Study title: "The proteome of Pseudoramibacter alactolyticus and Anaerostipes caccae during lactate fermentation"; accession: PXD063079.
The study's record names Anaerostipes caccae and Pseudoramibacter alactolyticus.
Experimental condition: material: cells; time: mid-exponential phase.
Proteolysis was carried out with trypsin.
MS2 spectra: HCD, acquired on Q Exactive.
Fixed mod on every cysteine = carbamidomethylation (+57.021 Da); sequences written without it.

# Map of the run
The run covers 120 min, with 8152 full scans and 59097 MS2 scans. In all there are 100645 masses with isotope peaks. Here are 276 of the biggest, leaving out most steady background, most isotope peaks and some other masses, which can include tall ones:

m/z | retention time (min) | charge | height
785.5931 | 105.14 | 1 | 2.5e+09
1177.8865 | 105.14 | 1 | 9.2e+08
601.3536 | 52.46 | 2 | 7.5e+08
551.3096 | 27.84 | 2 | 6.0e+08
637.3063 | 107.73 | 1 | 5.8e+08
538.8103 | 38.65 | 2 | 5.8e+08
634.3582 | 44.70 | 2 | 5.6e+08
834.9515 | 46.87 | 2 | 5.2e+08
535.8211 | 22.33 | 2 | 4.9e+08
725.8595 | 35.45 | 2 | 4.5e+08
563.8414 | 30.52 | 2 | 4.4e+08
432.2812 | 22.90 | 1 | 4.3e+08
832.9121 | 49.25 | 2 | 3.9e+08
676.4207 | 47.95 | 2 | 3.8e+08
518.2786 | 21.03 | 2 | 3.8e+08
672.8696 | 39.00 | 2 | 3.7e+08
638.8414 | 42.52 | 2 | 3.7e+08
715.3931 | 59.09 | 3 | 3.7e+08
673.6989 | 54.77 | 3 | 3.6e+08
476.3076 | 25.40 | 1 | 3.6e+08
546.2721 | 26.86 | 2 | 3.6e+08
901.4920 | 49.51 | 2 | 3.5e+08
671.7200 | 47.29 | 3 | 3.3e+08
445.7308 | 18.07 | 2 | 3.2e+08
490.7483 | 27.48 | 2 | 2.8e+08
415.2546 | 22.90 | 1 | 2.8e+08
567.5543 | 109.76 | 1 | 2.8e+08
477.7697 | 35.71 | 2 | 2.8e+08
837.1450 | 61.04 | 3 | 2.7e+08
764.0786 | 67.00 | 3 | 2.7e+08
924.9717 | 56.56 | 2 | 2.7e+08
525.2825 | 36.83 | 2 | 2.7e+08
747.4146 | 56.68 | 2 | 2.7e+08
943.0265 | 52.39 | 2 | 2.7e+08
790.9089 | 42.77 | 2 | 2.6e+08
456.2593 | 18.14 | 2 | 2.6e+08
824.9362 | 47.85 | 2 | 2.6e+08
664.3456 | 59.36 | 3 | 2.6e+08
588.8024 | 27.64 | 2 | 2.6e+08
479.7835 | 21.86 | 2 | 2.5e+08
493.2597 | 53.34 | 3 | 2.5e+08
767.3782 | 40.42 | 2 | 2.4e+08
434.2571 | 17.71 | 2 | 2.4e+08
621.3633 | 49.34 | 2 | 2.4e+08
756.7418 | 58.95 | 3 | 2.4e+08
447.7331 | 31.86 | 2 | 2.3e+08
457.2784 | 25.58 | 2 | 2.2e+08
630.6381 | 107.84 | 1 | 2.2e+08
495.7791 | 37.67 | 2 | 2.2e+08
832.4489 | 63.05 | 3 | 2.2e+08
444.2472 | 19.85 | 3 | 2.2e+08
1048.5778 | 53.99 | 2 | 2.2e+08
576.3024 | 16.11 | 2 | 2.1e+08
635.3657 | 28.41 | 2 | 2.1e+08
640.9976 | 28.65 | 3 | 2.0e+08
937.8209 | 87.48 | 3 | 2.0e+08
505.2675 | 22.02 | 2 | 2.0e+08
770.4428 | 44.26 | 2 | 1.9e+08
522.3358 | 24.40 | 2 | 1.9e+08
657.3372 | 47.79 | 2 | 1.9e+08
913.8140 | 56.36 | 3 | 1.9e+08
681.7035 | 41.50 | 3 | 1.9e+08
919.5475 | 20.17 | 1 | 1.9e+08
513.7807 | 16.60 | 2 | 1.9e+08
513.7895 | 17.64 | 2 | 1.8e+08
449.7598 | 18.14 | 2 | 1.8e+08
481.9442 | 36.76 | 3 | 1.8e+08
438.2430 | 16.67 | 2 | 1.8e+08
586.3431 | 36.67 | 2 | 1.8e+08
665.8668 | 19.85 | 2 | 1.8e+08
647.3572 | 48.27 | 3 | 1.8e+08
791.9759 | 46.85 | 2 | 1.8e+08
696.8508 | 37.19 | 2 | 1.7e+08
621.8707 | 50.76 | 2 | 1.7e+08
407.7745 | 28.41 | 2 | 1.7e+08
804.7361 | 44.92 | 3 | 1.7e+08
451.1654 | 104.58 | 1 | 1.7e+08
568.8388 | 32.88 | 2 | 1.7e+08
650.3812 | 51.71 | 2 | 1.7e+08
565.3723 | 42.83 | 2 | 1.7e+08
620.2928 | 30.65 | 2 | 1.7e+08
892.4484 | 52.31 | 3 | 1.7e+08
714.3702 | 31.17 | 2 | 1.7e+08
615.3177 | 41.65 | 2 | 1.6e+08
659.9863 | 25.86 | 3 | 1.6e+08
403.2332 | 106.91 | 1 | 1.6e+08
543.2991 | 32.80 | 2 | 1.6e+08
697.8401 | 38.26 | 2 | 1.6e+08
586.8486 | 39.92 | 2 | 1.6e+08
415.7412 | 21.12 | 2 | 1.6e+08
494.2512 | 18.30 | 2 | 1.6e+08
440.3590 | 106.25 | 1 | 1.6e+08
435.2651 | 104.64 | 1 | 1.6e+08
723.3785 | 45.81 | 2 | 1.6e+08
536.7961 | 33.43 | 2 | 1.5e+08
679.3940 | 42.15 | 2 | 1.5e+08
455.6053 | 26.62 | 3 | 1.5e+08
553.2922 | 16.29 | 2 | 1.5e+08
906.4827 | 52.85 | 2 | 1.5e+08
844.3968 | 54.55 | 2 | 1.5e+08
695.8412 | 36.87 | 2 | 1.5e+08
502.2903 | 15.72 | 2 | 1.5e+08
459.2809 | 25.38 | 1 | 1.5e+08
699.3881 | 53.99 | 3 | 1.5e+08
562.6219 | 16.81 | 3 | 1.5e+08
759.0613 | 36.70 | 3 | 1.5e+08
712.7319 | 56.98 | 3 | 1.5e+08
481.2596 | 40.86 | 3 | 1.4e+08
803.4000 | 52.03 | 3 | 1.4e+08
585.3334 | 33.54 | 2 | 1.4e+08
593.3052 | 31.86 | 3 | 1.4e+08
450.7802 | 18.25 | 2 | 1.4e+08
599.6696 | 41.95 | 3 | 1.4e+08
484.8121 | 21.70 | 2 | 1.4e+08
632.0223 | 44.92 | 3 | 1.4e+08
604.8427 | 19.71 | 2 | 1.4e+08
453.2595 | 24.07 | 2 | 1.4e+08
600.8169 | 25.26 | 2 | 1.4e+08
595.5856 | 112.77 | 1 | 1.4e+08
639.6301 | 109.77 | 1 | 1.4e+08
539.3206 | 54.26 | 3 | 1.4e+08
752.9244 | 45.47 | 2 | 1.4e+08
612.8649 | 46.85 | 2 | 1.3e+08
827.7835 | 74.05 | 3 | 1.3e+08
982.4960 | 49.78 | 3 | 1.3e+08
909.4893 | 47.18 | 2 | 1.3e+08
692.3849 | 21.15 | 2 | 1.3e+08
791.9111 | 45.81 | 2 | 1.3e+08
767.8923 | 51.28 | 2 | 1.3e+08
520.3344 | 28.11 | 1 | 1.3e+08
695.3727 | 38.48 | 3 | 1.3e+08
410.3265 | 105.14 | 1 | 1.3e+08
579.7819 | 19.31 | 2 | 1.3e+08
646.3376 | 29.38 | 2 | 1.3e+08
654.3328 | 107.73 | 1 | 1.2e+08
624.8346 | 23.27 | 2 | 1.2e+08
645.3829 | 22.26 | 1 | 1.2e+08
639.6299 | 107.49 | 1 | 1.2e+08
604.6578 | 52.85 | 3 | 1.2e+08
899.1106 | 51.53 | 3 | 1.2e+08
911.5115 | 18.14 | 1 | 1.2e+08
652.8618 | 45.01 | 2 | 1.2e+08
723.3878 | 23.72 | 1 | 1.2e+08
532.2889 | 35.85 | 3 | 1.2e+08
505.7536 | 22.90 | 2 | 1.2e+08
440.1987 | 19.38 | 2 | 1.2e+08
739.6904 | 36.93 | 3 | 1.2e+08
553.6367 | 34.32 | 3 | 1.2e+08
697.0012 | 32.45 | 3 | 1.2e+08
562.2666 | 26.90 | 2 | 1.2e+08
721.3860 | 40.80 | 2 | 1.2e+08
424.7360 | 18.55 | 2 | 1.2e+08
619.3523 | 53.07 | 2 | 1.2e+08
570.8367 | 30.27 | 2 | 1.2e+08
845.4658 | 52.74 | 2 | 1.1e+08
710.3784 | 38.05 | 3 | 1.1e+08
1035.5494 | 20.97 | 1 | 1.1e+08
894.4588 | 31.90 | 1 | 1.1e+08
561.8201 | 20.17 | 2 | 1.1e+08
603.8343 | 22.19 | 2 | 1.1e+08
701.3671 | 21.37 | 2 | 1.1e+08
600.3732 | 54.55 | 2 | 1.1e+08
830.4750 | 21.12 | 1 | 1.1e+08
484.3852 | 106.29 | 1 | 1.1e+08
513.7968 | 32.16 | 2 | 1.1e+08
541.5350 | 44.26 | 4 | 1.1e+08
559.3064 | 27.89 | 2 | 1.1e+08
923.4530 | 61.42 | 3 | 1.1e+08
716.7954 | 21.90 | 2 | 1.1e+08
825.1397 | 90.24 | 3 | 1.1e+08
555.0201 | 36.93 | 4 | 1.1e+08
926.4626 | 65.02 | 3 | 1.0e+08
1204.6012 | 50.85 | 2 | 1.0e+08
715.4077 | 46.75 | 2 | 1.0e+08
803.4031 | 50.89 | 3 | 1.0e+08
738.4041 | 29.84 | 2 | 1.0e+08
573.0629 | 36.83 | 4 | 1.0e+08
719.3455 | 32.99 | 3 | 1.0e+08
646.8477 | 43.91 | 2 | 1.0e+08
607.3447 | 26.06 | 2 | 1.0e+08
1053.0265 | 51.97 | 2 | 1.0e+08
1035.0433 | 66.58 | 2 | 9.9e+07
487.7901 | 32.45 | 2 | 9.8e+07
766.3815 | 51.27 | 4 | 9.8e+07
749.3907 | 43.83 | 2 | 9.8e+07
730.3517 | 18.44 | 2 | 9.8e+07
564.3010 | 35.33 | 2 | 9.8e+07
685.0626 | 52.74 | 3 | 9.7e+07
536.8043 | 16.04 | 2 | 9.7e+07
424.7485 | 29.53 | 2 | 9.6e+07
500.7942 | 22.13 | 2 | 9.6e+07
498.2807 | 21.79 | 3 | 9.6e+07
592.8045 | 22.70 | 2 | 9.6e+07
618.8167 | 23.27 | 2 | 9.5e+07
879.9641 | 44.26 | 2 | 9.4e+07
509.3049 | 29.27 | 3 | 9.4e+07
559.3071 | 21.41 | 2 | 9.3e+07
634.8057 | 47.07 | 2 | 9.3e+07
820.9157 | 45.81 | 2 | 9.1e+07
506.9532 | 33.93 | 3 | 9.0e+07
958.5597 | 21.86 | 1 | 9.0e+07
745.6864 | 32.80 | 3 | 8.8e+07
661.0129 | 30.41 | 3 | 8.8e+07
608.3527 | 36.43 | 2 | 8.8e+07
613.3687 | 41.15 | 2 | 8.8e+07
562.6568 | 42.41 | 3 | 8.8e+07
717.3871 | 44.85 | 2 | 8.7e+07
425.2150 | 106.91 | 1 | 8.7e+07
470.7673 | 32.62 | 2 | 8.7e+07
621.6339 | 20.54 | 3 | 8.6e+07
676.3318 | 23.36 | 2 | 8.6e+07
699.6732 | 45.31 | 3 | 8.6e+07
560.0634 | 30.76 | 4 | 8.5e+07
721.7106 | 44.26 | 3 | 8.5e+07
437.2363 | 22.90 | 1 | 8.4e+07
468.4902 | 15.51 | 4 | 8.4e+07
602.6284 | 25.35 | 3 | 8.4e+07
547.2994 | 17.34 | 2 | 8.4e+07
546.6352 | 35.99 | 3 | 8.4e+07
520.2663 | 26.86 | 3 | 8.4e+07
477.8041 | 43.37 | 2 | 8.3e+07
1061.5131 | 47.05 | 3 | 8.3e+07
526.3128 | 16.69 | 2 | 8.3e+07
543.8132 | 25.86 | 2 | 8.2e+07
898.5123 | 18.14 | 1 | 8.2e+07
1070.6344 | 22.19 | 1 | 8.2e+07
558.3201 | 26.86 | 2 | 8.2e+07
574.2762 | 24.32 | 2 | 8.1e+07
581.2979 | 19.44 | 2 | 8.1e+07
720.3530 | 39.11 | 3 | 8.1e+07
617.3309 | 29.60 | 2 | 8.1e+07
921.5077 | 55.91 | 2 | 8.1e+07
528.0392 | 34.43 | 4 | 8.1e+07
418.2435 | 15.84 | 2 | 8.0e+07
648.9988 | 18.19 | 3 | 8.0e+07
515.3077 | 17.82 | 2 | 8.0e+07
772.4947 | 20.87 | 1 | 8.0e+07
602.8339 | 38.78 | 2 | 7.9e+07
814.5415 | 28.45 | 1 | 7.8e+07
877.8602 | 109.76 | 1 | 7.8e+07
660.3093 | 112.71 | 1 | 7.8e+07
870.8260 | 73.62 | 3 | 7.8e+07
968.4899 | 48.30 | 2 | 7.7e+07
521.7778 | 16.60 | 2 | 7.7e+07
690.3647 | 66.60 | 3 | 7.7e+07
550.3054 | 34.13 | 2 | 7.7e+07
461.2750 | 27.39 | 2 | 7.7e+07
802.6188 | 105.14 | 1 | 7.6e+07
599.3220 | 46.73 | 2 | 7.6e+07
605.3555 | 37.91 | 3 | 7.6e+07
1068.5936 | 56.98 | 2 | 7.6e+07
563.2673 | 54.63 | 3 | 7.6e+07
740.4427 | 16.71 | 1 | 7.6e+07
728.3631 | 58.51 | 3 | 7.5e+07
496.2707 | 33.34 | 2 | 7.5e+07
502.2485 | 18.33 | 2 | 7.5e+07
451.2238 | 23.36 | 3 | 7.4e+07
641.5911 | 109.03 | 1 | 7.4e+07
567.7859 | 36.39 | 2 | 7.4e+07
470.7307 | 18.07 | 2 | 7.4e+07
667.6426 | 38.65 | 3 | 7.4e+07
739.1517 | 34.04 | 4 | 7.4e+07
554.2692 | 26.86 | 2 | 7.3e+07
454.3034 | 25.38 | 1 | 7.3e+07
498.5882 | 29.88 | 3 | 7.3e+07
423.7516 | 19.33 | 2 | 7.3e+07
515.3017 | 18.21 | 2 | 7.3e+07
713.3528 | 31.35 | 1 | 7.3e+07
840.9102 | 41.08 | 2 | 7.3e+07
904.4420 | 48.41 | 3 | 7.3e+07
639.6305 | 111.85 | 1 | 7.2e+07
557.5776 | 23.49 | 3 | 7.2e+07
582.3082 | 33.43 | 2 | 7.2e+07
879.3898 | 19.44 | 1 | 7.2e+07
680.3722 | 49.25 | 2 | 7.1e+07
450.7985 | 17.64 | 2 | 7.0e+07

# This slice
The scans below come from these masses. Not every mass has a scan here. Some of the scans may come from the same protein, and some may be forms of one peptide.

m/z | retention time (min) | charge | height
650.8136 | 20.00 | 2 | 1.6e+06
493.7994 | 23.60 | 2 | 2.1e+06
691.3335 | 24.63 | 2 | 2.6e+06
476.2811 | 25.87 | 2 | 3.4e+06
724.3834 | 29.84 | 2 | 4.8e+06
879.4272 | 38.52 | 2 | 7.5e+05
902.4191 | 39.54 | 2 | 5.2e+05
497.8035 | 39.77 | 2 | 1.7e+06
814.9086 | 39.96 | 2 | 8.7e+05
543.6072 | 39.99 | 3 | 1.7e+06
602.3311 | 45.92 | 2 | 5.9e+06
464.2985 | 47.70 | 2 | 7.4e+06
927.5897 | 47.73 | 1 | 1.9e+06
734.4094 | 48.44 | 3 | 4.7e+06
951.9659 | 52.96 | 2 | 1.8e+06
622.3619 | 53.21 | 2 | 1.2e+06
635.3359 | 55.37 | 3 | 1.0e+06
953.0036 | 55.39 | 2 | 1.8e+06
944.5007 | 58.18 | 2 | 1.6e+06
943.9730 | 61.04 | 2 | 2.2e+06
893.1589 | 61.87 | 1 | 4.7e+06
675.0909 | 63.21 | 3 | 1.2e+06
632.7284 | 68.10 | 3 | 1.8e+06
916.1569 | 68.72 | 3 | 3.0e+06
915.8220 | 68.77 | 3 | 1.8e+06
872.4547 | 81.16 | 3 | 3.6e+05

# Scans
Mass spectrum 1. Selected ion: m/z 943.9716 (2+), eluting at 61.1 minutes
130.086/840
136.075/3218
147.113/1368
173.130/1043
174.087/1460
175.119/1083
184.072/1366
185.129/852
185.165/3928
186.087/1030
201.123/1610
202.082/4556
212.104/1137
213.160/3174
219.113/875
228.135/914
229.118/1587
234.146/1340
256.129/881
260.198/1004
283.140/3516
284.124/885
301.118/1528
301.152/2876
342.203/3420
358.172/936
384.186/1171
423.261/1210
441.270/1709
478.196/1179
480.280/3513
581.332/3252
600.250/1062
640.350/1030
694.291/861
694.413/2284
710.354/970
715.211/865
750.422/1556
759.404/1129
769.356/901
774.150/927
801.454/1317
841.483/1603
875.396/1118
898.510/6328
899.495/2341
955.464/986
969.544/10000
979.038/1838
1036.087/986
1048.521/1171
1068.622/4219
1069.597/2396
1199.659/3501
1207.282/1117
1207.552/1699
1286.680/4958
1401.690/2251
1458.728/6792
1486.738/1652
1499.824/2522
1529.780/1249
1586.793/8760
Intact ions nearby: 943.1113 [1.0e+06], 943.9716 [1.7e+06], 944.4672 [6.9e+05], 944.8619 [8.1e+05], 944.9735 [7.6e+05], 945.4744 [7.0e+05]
Labelled peaks: 147.113 y1 | 260.198 y2 | 423.261 y3 | 480.280 y4 | 581.332 y5 | 694.413 y6 | 841.483 y7 | 898.510 y8 | 969.544 y9 | 1068.622 y10 | 1199.659 y11 | 1286.680 y12 | 1401.690 y13 | 1458.728 y14 | 1529.780 y15 | 1586.793 y16 | 202.082 b2 | 301.152 b3 | 358.172 b4 | 130.086 y1-NH3 | 184.072 b2-H2O | 283.140 b3-H2O | 284.124 b3-NH3 | 174.087 a2 | 186.087 internal GAG | 228.135 internal VGA | 136.075 imm(Y)
Top candidate: NSVGAGDSMVAGFLTGYLK
Probability correct: 0.99
Not ruled out: n/a
Protein: Tagatose-6-phosphate kinase (pfkB, B0MH64, Anaerostipes caccae)

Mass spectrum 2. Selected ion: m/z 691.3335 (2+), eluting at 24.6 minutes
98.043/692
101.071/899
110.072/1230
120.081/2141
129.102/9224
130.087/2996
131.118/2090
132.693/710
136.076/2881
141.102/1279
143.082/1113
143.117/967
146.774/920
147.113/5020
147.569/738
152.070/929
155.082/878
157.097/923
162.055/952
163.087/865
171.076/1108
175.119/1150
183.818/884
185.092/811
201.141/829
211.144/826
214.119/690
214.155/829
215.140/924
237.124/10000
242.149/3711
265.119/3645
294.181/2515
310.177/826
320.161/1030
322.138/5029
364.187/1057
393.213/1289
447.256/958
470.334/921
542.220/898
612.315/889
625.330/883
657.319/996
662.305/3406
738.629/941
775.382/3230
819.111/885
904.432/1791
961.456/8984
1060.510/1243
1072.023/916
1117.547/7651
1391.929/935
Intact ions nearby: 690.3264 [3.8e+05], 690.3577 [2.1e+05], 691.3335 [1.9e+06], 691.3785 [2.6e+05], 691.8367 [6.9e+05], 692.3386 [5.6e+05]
Labelled peaks: 175.119 y1 | 662.305 y6 | 775.382 y7 | 904.432 y8 | 961.456 y9 | 1060.510 y10 | 1117.547 y11 | 265.119 b2 | 322.138 b3 | 237.124 a2 | 129.102 internal GV-CO | 143.082 internal AA | 157.097 internal GV | 214.119 internal GVG | 320.161 internal YGV | 136.076 imm(Y)
Top candidate: TYGVGEISEEAAR
Probability correct: 0.99
Not ruled out: n/a
Protein: Methionine aminopeptidase (map, B0MGV9, Anaerostipes caccae)

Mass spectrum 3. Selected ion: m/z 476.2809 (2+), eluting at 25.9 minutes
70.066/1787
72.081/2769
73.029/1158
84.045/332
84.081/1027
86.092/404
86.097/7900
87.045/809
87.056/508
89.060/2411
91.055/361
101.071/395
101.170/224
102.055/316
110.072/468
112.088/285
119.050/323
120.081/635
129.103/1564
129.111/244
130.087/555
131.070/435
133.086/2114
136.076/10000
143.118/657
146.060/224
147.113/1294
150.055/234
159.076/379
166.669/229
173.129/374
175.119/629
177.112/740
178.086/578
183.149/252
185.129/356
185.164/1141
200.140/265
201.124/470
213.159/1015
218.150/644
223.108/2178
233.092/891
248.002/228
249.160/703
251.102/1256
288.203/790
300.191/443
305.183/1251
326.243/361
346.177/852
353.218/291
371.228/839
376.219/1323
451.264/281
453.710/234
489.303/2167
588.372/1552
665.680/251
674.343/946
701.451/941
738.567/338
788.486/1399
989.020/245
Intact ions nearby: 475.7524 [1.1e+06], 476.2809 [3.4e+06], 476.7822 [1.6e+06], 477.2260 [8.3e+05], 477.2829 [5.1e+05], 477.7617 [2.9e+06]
Labelled peaks: 147.113 y1 | 218.150 y2 | 305.183 y3 | 376.219 y4 | 489.303 y5 | 588.372 y6 | 701.451 y7 | 788.486 y8 | 251.102 b2 | 129.103 y1-H2O | 130.087 y1-NH3 | 200.140 y2-H2O | 201.124 y2-NH3 | 233.092 b2-H2O | 346.177 b3-H2O | 223.108 a2 | 159.076 internal AS | 185.129 internal IA | 185.164 internal LV-CO | 213.159 internal LV | 300.191 internal SLV | 326.243 internal LVI | 371.228 internal VIAS | 72.081 imm(V) | 84.081 imm(K-NH3) | 86.097 imm(L/I) | 136.076 imm(Y)
Top candidate: YSLVIASAK
Probability correct: 0.99
Not ruled out: n/a
Protein: DNA-directed RNA polymerase subunit omega (rpoZ, B0ME83, Anaerostipes caccae)

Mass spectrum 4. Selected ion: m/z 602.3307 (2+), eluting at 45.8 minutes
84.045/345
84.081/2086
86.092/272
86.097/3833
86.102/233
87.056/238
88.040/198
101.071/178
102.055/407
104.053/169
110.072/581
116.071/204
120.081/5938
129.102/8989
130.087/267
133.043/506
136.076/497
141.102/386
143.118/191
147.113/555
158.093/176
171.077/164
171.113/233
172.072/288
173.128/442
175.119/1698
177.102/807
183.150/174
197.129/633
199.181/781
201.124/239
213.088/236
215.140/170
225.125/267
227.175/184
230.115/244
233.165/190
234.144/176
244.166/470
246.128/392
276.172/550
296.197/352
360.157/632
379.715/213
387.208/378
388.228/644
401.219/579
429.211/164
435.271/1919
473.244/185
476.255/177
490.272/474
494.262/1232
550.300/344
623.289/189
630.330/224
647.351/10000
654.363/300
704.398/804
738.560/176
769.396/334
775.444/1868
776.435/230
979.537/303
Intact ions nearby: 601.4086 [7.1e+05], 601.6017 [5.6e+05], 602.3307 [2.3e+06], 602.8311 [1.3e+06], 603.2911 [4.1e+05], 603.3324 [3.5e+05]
Labelled peaks: 175.119 y1 | 435.271 y3 | 550.300 y4 | 647.351 y5 | 775.444 y6 | 388.228 y6²⁺ | 979.537 y8 | 490.272 y8²⁺ | 225.125 b2 | 429.211 b4 | 654.363 b6 | 769.396 b7 | 158.093 y1-NH3 | 630.330 y5-NH3 | 379.715 y6-NH3²⁺ | 84.045 a1 | 197.129 a2 | 401.219 a4 | 143.118 internal LG-CO | 171.113 internal LG | 213.088 internal PD | 276.172 internal FK | 360.157 internal PDF | 84.081 imm(K-NH3) | 86.097 imm(L/I) | 88.040 imm(D) | 101.071 imm(Q) | 120.081 imm(F)
Top candidate: [Gln->pyro-Glu]-QLGFKPDFIR
Probability correct: 0.99
Not ruled out: n/a
Protein: Tagatose-6-phosphate kinase (pfkB, B0MH64, Anaerostipes caccae)

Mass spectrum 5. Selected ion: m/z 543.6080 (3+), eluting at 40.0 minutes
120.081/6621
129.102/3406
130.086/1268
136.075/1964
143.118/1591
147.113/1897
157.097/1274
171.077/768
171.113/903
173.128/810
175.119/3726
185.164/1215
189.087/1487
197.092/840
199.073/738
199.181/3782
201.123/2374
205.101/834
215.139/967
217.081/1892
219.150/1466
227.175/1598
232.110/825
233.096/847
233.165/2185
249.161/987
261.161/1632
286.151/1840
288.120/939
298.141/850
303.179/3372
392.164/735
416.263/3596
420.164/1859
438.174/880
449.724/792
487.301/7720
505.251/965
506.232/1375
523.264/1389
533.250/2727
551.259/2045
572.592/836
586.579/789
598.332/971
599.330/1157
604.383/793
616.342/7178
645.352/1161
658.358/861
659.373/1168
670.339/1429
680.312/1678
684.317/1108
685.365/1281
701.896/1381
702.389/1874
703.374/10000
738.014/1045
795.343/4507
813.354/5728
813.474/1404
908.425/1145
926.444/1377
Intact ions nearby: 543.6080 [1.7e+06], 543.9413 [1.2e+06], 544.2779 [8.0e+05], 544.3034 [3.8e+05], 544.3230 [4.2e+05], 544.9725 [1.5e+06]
Labelled peaks: 175.119 y1 | 303.179 y2 | 416.263 y3 | 487.301 y4 | 616.342 y5 | 703.374 y6 | 438.174 b4 | 551.259 b5 | 813.354 b7 | 926.444 b8 | 286.151 y2-NH3 | 598.332 y5-H2O | 685.365 y6-H2O | 420.164 b4-H2O | 533.250 b5-H2O | 680.312 b6-H2O | 795.343 b7-H2O | 908.425 b8-H2O | 523.264 a5 | 173.128 internal IS-CO | 189.087 internal SE-CO | 199.073 internal SE-H2O | 201.123 internal IS | 217.081 internal SE | 233.165 internal LF-CO | 261.161 internal LF | 288.120 internal SEA | 120.081 imm(F)
Top candidate: EGNHLFDISEAIQR
Probability correct: 0.99
Not ruled out: n/a
Protein: Methionine aminopeptidase (map, B0MGV9, Anaerostipes caccae)

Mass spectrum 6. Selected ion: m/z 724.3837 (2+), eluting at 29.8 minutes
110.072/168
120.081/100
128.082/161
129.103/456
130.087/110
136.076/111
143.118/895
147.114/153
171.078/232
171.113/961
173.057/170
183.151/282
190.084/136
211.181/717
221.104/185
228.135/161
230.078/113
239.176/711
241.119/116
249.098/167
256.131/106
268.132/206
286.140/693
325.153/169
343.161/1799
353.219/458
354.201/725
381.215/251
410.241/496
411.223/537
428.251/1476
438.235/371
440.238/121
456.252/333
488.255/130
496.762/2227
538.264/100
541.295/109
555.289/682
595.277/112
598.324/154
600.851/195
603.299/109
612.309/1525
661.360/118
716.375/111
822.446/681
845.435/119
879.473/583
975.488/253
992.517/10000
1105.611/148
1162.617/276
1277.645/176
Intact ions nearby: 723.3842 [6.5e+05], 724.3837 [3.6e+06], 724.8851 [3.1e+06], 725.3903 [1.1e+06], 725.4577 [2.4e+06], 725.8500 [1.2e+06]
Labelled peaks: 147.114 y1 | 992.517 y8 | 496.762 y8²⁺ | 1105.611 y9 | 343.161 b3 | 456.252 b4 | 129.103 y1-H2O | 130.087 y1-NH3 | 975.488 y8-NH3 | 488.255 y8-NH3²⁺ | 325.153 b3-H2O | 438.235 b4-H2O | 428.251 a4
Top candidate: VNEILDMEIMIK
Probability correct: 0.85
Not ruled out: n/a
Protein: ABC transporter, ATP-binding protein (ANACAC_00076, B0M949, Anaerostipes caccae)

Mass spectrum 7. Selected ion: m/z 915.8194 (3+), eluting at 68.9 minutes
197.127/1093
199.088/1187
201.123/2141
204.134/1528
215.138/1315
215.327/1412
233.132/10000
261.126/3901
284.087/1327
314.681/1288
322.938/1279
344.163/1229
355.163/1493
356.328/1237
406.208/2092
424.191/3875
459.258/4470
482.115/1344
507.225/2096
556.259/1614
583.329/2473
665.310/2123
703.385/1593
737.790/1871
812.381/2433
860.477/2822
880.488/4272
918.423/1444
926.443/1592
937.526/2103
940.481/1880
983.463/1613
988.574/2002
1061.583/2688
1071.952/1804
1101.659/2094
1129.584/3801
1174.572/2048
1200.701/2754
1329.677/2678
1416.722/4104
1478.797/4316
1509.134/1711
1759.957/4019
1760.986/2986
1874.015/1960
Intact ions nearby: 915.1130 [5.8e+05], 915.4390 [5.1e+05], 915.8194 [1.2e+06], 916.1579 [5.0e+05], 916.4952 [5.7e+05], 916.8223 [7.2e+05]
Labelled peaks: 204.134 y2 | 860.477 y8 | 988.574 y9 | 1101.659 y10 | 1200.701 y11 | 1478.797 y13 | 1759.957 y16 | 880.488 y16²⁺ | 1874.015 y17 | 937.526 y17²⁺ | 1061.583 y19²⁺ | 261.126 b2 | 424.191 b3 | 201.123 y4-NH3²⁺ | 314.681 y6-H2O²⁺ | 197.127 b2-CH4SO | 507.225 b4-H2O | 233.132 a2 | 215.138 internal LT
Top candidate: M[Oxidation]IYTVTFNPAIDYVIKVDDLTLGK
Probability correct: 0.90
Not ruled out: n/a
Protein: Tagatose-6-phosphate kinase (pfkB, B0MH64, Anaerostipes caccae)

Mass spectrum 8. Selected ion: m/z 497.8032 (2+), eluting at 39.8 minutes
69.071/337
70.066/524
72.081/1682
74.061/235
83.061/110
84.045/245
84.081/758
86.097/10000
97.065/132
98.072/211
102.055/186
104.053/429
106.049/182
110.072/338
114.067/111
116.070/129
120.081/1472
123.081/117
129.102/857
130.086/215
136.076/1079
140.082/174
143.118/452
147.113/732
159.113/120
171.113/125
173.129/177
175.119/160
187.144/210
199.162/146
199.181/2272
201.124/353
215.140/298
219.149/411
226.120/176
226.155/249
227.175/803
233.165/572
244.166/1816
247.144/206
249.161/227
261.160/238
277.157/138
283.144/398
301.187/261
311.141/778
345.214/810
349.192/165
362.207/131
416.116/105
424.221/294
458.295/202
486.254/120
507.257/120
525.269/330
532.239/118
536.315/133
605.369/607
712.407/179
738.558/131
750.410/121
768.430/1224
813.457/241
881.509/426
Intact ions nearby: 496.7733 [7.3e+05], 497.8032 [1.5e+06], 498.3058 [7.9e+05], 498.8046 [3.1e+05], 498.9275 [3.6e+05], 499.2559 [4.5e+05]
Labelled peaks: 147.113 y1 | 244.166 y2 | 345.214 y3 | 458.295 y4 | 605.369 y5 | 768.430 y6 | 881.509 y7 | 227.175 b2 | 129.102 y1-H2O | 130.086 y1-NH3 | 226.155 y2-H2O | 199.181 a2 | 187.144 internal IT-CO | 215.140 internal IT | 233.165 internal FI-CO | 249.161 internal LY-CO | 261.160 internal FI | 277.157 internal LY | 283.144 internal YF-CO | 311.141 internal YF | 362.207 internal FIT | 424.221 internal LYF | 525.269 internal YFIT | 70.066 imm(P) | 74.061 imm(T) | 84.081 imm(K-NH3) | 86.097 imm(L/I) | 120.081 imm(F) | 136.076 imm(Y)
Top candidate: ILYFITPK
Probability correct: 0.99
Not ruled out: n/a
Protein: Cupin domain protein (ANACAC_00886, B0MBU6, Anaerostipes caccae)

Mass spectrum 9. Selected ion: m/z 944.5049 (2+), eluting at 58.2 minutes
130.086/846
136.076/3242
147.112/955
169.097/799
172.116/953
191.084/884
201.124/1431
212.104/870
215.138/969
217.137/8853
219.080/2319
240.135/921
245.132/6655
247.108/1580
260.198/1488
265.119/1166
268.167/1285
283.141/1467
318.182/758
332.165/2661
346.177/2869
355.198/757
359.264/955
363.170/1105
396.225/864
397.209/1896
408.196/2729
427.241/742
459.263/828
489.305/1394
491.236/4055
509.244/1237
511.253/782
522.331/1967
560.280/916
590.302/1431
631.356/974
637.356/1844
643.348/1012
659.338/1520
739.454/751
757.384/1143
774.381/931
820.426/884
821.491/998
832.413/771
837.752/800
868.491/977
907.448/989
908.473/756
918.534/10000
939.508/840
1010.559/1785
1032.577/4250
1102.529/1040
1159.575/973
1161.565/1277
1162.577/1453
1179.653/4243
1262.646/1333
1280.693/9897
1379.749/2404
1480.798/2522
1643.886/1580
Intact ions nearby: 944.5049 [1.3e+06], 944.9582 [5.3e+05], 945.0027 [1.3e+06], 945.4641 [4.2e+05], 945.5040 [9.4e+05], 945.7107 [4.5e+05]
Labelled peaks: 147.112 y1 | 260.198 y2 | 359.264 y3 | 522.331 y4 | 637.356 y5 | 821.491 y7 | 918.534 y8 | 1032.577 y9 | 1179.653 y10 | 1280.693 y11 | 1379.749 y12 | 1480.798 y13 | 1643.886 y14 | 245.132 b2 | 408.196 b3 | 509.244 b4 | 130.086 y1-NH3 | 491.236 b4-H2O | 590.302 b5-H2O | 217.137 a2 | 169.097 internal PA | 201.124 internal TV | 212.104 internal NP | 247.108 internal YT-H2O | 265.119 internal YT | 283.141 internal NPA | 363.170 internal TFN | 396.225 internal NPAI | 397.209 internal PAID | 659.338 internal PAIDYV | 136.076 imm(Y)
Top candidate: MIYTVTFNPAIDYVIK
Probability correct: 0.99
Not ruled out: n/a
Protein: Tagatose-6-phosphate kinase (pfkB, B0MH64, Anaerostipes caccae)

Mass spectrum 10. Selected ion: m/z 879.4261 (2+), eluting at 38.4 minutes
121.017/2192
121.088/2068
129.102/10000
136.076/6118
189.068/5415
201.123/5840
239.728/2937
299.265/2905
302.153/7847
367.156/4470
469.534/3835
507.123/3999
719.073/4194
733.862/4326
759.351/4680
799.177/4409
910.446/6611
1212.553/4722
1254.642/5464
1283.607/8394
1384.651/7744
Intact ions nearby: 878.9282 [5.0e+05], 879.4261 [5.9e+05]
Labelled peaks: 910.446 y8 | 1283.607 y13 | 1384.651 y14 | 189.068 b2 | 302.153 b3 | 129.102 y1-H2O
Top candidate: MGIATGSASAFSEDLATK isolated at M+1
Probability correct: 0.90
Not ruled out: n/a
Protein: Tagatose-6-phosphate kinase (pfkB, B0MH64, Anaerostipes caccae)

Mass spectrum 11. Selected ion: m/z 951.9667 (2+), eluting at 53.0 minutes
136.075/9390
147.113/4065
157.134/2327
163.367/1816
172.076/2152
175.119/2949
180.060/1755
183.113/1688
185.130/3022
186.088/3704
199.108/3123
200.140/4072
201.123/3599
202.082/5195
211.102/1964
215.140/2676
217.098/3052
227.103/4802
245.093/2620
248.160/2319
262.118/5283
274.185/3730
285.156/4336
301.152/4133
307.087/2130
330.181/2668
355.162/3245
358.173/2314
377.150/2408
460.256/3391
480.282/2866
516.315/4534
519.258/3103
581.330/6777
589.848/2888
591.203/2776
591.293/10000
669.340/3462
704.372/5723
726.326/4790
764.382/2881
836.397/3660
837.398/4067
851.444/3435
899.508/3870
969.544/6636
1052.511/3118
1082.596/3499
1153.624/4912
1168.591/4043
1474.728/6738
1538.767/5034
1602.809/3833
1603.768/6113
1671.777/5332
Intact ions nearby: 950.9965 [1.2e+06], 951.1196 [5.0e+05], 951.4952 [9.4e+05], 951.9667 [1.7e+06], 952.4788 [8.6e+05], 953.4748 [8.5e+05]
Compared with scan 1, the neutral mass is about 15.99 Da heavier. The peaks in common include scan 1's b2, b3, b4, y1, y4, y5 and y9. Moved by the same mass: scan 1's y14 to 1474.728.
Labelled peaks: 147.113 y1 | 480.282 y4 | 581.330 y5 | 969.544 y9 | 1474.728 y14 | 202.082 b2 | 301.152 b3 | 358.173 b4 | 764.382 y15-H2O²⁺ | 186.088 internal GAG | 285.156 internal VGAG | 136.075 imm(Y)
Top candidate: NSVGAGDSM[Oxidation]VAGFLTGYLK
Probability correct: 0.90
Not ruled out: n/a
Protein: Tagatose-6-phosphate kinase (pfkB, B0MH64, Anaerostipes caccae)

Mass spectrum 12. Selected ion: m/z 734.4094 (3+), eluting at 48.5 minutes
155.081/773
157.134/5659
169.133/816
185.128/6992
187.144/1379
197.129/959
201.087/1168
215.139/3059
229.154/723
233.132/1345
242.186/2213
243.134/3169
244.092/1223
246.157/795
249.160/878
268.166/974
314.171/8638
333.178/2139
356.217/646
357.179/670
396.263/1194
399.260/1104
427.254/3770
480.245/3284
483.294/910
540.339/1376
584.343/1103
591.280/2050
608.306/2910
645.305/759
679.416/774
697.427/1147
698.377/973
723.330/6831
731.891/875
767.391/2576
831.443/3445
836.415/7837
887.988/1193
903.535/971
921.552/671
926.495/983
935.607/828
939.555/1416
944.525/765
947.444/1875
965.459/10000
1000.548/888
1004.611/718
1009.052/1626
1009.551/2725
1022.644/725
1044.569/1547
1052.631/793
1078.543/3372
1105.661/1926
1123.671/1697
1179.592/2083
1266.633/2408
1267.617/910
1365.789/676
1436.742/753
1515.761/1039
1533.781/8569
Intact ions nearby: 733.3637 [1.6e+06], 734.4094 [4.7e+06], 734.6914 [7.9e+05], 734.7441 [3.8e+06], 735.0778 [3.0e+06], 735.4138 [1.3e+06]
Labelled peaks: 333.178 y3 | 480.245 y4 | 608.306 y5 | 723.330 y6 | 836.415 y7 | 965.459 y8 | 1078.543 y9 | 1179.592 y10 | 1266.633 y11 | 1436.742 y13 | 1533.781 y14 | 767.391 y14²⁺ | 831.443 y15²⁺ | 887.988 y16²⁺ | 944.525 y17²⁺ | 1009.052 y18²⁺ | 1044.569 y19²⁺ | 185.128 b2 | 314.171 b3 | 427.254 b4 | 540.339 b5 | 935.607 b9 | 1123.671 b11 | 1365.789 b13 | 591.280 y5-NH3 | 947.444 y8-H2O | 1515.761 y14-H2O | 1000.548 y18-NH3²⁺ | 1004.611 b10-H2O | 1105.661 b11-H2O | 157.134 a2 | 399.260 a4 | 155.081 internal PG | 187.144 internal TL-CO | 197.129 internal TL-H2O | 201.087 internal AE | 215.139 internal TL | 242.186 internal IK | 243.134 internal EI | 244.092 internal DQ | 268.166 internal PGI | 356.217 internal EII | 357.179 internal IDQ | 396.263 internal IKPG | 1009.551 y18²⁺ 13C
Top candidate: LAEIIKPGISTLEIDQFGEK
Probability correct: 0.99
Not ruled out: n/a
Protein: Methionine aminopeptidase (map, B0MGV9, Anaerostipes caccae)

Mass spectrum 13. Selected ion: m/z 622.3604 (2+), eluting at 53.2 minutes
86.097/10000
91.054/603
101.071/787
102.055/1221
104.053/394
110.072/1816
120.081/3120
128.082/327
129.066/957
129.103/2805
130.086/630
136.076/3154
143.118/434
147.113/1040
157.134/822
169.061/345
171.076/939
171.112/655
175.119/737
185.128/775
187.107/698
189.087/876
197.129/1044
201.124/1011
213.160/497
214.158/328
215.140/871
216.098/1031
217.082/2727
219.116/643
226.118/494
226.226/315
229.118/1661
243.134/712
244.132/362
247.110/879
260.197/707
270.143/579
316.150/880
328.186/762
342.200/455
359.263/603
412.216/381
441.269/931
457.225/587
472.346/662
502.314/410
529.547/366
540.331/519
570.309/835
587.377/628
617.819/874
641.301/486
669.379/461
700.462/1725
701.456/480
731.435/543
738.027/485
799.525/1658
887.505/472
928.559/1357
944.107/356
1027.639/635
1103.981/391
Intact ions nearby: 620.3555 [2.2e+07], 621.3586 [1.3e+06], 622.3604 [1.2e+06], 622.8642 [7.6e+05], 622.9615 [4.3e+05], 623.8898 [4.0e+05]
Labelled peaks: none
Top candidate: no confident match

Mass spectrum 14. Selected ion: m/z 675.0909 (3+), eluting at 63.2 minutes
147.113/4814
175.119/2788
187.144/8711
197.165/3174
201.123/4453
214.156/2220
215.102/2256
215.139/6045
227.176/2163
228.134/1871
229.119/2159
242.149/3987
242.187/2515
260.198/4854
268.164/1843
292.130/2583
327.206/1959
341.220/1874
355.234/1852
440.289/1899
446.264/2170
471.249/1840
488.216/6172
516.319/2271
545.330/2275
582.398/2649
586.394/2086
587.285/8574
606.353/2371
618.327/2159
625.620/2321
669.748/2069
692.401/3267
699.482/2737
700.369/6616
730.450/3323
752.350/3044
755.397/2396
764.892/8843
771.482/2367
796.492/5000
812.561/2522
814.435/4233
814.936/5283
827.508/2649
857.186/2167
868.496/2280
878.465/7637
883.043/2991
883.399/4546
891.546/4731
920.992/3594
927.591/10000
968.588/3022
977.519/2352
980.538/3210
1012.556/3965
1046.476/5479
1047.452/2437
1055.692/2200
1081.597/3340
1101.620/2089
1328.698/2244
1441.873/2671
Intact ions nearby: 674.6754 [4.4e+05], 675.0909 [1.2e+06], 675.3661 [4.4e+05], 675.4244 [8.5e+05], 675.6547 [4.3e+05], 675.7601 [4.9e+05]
Labelled peaks: 147.113 y1 | 260.198 y2 | 586.394 y5 | 699.482 y6 | 812.561 y7 | 927.591 y8 | 1055.692 y9 | 1441.873 y13 | 827.508 y15²⁺ | 891.546 y16²⁺ | 242.187 b2 | 582.398 b5 | 796.492 b7 | 968.588 b9 | 606.353 b11²⁺ | 883.043 y16-NH3²⁺ | 327.206 internal LNV | 341.220 internal QIV | 355.234 internal IQI | 440.289 internal QIVV
Top candidate: KIQIVVDATKDLLLNVLK
Probability correct: 0.99
Not ruled out: n/a
Protein: Tagatose-6-phosphate kinase (pfkB, B0MH64, Anaerostipes caccae)

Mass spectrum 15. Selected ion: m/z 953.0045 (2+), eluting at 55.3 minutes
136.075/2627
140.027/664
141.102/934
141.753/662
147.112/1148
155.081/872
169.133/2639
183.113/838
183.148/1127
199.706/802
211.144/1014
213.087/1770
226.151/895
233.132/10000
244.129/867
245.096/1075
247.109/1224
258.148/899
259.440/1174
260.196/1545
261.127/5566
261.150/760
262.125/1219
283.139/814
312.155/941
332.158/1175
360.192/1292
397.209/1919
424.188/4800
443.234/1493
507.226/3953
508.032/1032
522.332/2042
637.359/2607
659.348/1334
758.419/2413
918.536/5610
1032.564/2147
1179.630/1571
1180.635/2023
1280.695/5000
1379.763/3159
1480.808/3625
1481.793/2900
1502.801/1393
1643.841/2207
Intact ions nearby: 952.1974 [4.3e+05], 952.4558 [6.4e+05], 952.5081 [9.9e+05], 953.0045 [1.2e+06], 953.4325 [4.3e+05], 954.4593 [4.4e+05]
Labelled peaks: 147.112 y1 | 260.196 y2 | 522.332 y4 | 637.359 y5 | 918.536 y8 | 1032.564 y9 | 1179.630 y10 | 1280.695 y11 | 1379.763 y12 | 1480.808 y13 | 1643.841 y14 | 261.127 b2 | 424.188 b3 | 360.192 b3-CH4SO | 507.226 b4-H2O | 233.132 a2 | 283.139 internal NPA | 397.209 internal PAID | 136.075 imm(Y) | 1180.635 y10 13C
Top candidate: M[Oxidation]IYTVTFNPAIDYVIK isolated at M+1
Probability correct: 0.99
Not ruled out: n/a
Protein: Tagatose-6-phosphate kinase (pfkB, B0MH64, Anaerostipes caccae)

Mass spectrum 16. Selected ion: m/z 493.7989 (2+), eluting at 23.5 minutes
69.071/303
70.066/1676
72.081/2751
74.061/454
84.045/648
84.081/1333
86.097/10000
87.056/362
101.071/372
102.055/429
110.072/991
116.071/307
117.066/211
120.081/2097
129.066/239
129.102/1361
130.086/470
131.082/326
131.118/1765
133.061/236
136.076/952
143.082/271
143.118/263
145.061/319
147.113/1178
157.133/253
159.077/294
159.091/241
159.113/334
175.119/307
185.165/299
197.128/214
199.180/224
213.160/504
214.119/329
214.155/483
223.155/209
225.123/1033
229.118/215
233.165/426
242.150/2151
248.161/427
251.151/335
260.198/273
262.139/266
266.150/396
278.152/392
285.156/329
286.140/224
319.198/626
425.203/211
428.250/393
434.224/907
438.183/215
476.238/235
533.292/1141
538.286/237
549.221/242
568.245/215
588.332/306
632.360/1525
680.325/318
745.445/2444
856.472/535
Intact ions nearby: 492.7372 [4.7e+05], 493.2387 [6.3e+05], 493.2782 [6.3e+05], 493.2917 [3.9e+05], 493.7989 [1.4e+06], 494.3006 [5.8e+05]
Labelled peaks: 147.113 y1 | 248.161 y2 | 319.198 y3 | 434.224 y4 | 533.292 y5 | 632.360 y6 | 745.445 y7 | 242.150 b2 | 129.102 y1-H2O | 130.086 y1-NH3 | 856.472 y8-NH3 | 428.250 y8-H2O²⁺ | 225.123 b2-NH3 | 214.155 a2 | 185.165 internal IV-CO | 213.160 internal IV | 286.140 internal VDA | 72.081 imm(V) | 74.061 imm(T) | 84.045 imm(Q-NH3) | 84.081 imm(K-NH3) | 86.097 imm(L/I) | 101.071 imm(Q)
Top candidate: IQIVVDATK
Probability correct: 0.99
Not ruled out: n/a
Protein: Tagatose-6-phosphate kinase (pfkB, B0MH64, Anaerostipes caccae)

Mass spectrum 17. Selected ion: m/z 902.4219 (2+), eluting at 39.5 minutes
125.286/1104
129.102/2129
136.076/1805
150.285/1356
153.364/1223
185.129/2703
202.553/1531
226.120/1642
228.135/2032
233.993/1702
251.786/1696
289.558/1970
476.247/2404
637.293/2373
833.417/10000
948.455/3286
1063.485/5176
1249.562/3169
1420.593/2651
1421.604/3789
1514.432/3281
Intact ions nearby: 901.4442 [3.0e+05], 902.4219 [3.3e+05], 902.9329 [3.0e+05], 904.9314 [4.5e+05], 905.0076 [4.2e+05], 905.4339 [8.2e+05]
Labelled peaks: 637.293 y5 | 833.417 y7 | 948.455 y8 | 1063.485 y9 | 1249.562 y10 | 1420.593 y12 | 185.129 b2 | 1421.604 y12 13C
Top candidate: LAAQGNWDDPVFDEAR
Probability correct: 0.90
Not ruled out: n/a
Protein: Flavodoxin-like protein (ANACAC_00902, B0MBW2, Anaerostipes caccae)

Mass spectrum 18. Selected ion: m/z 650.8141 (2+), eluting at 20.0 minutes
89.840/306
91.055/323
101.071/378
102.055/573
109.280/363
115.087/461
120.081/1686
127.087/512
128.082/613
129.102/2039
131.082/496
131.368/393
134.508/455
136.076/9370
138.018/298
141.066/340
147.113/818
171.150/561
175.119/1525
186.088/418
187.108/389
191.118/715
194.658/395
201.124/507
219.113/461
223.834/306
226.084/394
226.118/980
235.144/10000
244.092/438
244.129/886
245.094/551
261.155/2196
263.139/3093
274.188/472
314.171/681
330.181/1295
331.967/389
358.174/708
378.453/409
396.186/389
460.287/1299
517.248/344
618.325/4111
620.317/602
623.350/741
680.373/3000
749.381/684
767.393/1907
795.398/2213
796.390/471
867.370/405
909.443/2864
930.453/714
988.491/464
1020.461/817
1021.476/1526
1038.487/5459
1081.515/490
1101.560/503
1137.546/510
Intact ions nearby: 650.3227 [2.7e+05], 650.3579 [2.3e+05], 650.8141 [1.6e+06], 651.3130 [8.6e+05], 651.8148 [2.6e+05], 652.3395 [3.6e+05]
Labelled peaks: 175.119 y1 | 274.188 y2 | 460.287 y4 | 623.350 y5 | 680.373 y6 | 795.398 y7 | 909.443 y8 | 1038.487 y9 | 1137.546 y10 | 263.139 b2 | 235.144 a2 | 187.108 internal SV | 226.084 internal EN-H2O | 244.092 internal EN | 102.055 imm(E) | 136.076 imm(Y)
Top candidate: YVENN[Deamidated]GYSVVR
Probability correct: 0.99
Not ruled out: n/a
Protein: Methionine aminopeptidase (map, B0MGV9, Anaerostipes caccae)

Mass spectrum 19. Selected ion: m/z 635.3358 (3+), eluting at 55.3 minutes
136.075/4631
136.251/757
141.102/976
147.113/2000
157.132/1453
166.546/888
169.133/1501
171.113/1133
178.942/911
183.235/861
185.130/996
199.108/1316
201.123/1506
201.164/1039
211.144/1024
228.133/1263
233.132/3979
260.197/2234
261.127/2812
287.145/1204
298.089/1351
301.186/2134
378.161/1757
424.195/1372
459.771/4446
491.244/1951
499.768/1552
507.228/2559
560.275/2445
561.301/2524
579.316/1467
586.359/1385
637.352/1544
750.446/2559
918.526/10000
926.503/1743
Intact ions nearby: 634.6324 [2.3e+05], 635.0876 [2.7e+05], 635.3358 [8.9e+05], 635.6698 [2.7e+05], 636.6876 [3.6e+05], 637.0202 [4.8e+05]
Against scan 9, this peptide measures about 15.99 Da heavier. The peaks in common include scan 9's y1, y2, y5 and y8. Shifted by that mass: that scan's b2 to 261.127, b3 to 424.195.
Labelled peaks: 147.113 y1 | 260.197 y2 | 637.352 y5 | 750.446 y6 | 918.526 y8 | 459.771 y8²⁺ | 261.127 b2 | 424.195 b3 | 507.228 b4-H2O | 233.132 a2 | 157.132 internal AI-CO | 185.130 internal AI | 201.123 internal TV | 560.275 internal PAIDY | 136.075 imm(Y)
Top candidate: M[Oxidation]IYTVTFNPAIDYVIK
Probability correct: 0.90
Not ruled out: n/a
Protein: Tagatose-6-phosphate kinase (pfkB, B0MH64, Anaerostipes caccae)

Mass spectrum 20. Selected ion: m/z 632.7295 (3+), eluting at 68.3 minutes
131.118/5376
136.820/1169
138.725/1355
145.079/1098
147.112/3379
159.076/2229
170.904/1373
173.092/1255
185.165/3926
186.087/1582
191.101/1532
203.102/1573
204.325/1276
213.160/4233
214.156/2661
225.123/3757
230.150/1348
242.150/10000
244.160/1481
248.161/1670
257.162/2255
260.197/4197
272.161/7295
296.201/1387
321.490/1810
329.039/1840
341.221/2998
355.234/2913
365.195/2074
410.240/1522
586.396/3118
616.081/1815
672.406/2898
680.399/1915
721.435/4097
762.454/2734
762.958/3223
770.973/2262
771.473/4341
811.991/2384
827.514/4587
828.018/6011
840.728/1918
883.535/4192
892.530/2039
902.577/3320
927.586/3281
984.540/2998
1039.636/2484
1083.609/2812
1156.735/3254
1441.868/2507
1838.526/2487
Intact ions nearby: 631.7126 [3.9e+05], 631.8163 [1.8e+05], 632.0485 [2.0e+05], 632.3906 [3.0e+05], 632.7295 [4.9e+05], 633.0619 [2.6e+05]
Labelled peaks: 147.112 y1 | 260.197 y2 | 586.396 y5 | 927.586 y8 | 1156.735 y10 | 1441.868 y13 | 721.435 y13²⁺ | 770.973 y14²⁺ | 827.514 y15²⁺ | 242.150 b2 | 355.234 b3 | 1083.609 b10 | 762.454 y14-NH3²⁺ | 225.123 b2-NH3 | 214.156 a2 | 341.221 internal QIV | 762.958 y14-NH3²⁺ 13C | 771.473 y14²⁺ 13C | 828.018 y15²⁺ 13C
Top candidate: IQIVVDATKDLLLNVLK isolated at M+1
Probability correct: 0.99
Not ruled out: n/a
Protein: Tagatose-6-phosphate kinase (pfkB, B0MH64, Anaerostipes caccae)

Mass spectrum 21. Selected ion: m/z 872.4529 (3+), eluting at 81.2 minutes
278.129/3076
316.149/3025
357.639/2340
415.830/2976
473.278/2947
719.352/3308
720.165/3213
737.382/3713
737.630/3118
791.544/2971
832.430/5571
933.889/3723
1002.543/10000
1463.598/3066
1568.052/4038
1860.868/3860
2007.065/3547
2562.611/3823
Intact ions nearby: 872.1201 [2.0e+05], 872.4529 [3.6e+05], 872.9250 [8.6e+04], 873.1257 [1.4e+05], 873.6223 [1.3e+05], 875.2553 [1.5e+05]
Labelled peaks: 473.278 y4 | 719.352 y6 | 832.430 y7 | 1002.543 y9 | 316.149 b3
Top candidate: TDVVTAEGLDIIGNDVGLIMDQAVR isolated at M+1
Probability correct: 0.55
Not ruled out: n/a
Protein: Flavodoxin-like protein (ANACAC_00902, B0MBW2, Anaerostipes caccae), if the peptide is right

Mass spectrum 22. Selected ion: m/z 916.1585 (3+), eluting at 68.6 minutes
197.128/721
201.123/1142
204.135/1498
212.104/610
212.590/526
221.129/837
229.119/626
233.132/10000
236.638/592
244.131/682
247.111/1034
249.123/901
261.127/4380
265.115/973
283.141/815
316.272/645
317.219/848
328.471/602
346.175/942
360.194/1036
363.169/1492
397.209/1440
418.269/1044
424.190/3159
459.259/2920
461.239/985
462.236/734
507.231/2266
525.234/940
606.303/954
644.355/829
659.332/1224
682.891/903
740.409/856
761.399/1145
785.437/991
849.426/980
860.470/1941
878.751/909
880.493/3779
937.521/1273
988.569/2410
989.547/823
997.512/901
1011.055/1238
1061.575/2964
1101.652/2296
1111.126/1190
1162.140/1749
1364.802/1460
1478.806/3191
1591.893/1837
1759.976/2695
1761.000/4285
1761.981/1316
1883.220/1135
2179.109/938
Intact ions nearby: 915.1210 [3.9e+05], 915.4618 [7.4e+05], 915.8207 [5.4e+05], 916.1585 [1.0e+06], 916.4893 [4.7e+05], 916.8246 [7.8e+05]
Labelled peaks: 204.135 y2 | 317.219 y3 | 418.269 y4 | 761.399 y7 | 860.470 y8 | 988.569 y9 | 1101.652 y10 | 1478.806 y13 | 1591.893 y14 | 1759.976 y16 | 880.493 y16²⁺ | 937.521 y17²⁺ | 1011.055 y18²⁺ | 1061.575 y19²⁺ | 1111.126 y20²⁺ | 261.127 b2 | 424.190 b3 | 525.234 b4 | 201.123 y4-NH3²⁺ | 197.128 b2-CH4SO | 360.194 b3-CH4SO | 461.239 b4-CH4SO | 507.231 b4-H2O | 606.303 b5-H2O | 233.132 a2 | 212.104 internal NP | 221.129 internal TF-CO | 229.119 internal ID | 249.123 internal TF | 283.141 internal NPA | 363.169 internal TFN | 397.209 internal PAID | 462.236 internal VTFN
Top candidate: M[Oxidation]IYTVTFNPAIDYVIKVDDLTLGK isolated at M+1
Probability correct: 0.99
Not ruled out: n/a
Protein: Tagatose-6-phosphate kinase (pfkB, B0MH64, Anaerostipes caccae)

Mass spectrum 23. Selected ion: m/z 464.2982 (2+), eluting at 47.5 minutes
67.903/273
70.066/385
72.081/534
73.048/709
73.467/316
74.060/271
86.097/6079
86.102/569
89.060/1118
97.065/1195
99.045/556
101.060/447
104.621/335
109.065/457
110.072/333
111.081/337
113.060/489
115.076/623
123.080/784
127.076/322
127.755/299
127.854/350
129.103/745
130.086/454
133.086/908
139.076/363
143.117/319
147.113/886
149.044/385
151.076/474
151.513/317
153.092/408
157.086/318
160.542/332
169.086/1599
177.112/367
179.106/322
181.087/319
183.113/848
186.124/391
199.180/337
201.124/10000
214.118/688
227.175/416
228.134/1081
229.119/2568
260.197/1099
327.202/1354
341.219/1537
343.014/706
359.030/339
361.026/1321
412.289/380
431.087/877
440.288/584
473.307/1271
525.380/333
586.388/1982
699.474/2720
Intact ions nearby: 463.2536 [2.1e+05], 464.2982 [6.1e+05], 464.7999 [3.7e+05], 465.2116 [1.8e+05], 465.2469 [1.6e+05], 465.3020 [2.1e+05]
Against scan 14, this peptide measures about 1095.67 Da lighter. The peaks in common include that scan's y1, y2, y5 and y6.
Labelled peaks: 147.113 y1 | 260.197 y2 | 473.307 y4 | 586.388 y5 | 699.474 y6 | 229.119 b2 | 129.103 y1-H2O | 130.086 y1-NH3 | 201.124 a2 | 186.124 internal NV-CO | 199.180 internal LL-CO | 214.118 internal NV | 227.175 internal LL | 228.134 internal LN | 327.202 internal LNV | 341.219 internal LLN | 440.288 internal LLNV | 72.081 imm(V) | 86.097 imm(L/I)
Top candidate: DLLLNVLK
Probability correct: 0.98
Not ruled out: n/a
Protein: Tagatose-6-phosphate kinase (pfkB, B0MH64, Anaerostipes caccae)

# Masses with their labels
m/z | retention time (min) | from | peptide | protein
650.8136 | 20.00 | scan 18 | YVENN[Deamidated]GYSVVR | map
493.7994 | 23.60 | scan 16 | IQIVVDATK | pfkB
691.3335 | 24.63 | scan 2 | TYGVGEISEEAAR | map
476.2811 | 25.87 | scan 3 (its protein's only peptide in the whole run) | YSLVIASAK | rpoZ (rests on one peptide)
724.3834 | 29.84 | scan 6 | VNEILDMEIMIK | ABC transporter, ATP-binding protein (B0M949)
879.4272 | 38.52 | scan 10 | MGIATGSASAFSEDLATK isolated at M+1 | pfkB
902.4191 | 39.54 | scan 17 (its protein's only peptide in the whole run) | LAAQGNWDDPVFDEAR | Flavodoxin-like protein (B0MBW2) (rests on one peptide)
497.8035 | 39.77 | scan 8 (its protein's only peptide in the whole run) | ILYFITPK | Cupin domain protein (B0MBU6) (rests on one peptide)
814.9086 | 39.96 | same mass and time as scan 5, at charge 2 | EGNHLFDISEAIQR | map
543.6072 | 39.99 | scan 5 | EGNHLFDISEAIQR | map
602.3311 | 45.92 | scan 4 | [Gln->pyro-Glu]-QLGFKPDFIR | pfkB
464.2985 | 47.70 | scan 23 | DLLLNVLK | pfkB
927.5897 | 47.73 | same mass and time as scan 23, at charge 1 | DLLLNVLK | pfkB
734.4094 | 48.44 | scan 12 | LAEIIKPGISTLEIDQFGEK | map
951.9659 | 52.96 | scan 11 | NSVGAGDSM[Oxidation]VAGFLTGYLK | pfkB
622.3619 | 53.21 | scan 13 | unassigned | -
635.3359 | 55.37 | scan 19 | M[Oxidation]IYTVTFNPAIDYVIK | pfkB
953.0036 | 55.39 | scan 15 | M[Oxidation]IYTVTFNPAIDYVIK isolated at M+1 | pfkB
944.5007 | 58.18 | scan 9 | MIYTVTFNPAIDYVIK | pfkB
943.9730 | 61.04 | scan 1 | NSVGAGDSMVAGFLTGYLK | pfkB
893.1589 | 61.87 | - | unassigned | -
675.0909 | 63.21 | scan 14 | KIQIVVDATKDLLLNVLK | pfkB
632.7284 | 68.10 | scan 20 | IQIVVDATKDLLLNVLK isolated at M+1 | pfkB
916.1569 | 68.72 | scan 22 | M[Oxidation]IYTVTFNPAIDYVIKVDDLTLGK isolated at M+1 | pfkB
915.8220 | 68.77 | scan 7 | M[Oxidation]IYTVTFNPAIDYVIKVDDLTLGK | pfkB
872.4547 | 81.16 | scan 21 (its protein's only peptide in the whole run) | TDVVTAEGLDIIGNDVGLIMDQAVR isolated at M+1 (uncertain) | Flavodoxin-like protein (B0MBW2), if the peptide is right (rests on one peptide)

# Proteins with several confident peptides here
- Scans 1, 4, 7, 9, 10, 11, 14, 15, 16, 19, 20, 22 and 23: 9 peptides of Tagatose-6-phosphate kinase (pfkB, B0MH64, Anaerostipes caccae). These scans cover residues 1-24, 73-82, 156-173, 245-263 and 273-290 of its 300 residues.
- Scans 2, 5, 12 and 18: 4 peptides of Methionine aminopeptidase (map, B0MGV9, Anaerostipes caccae). These scans cover residues 28-47, 111-123 and 141-165 of its 251 residues.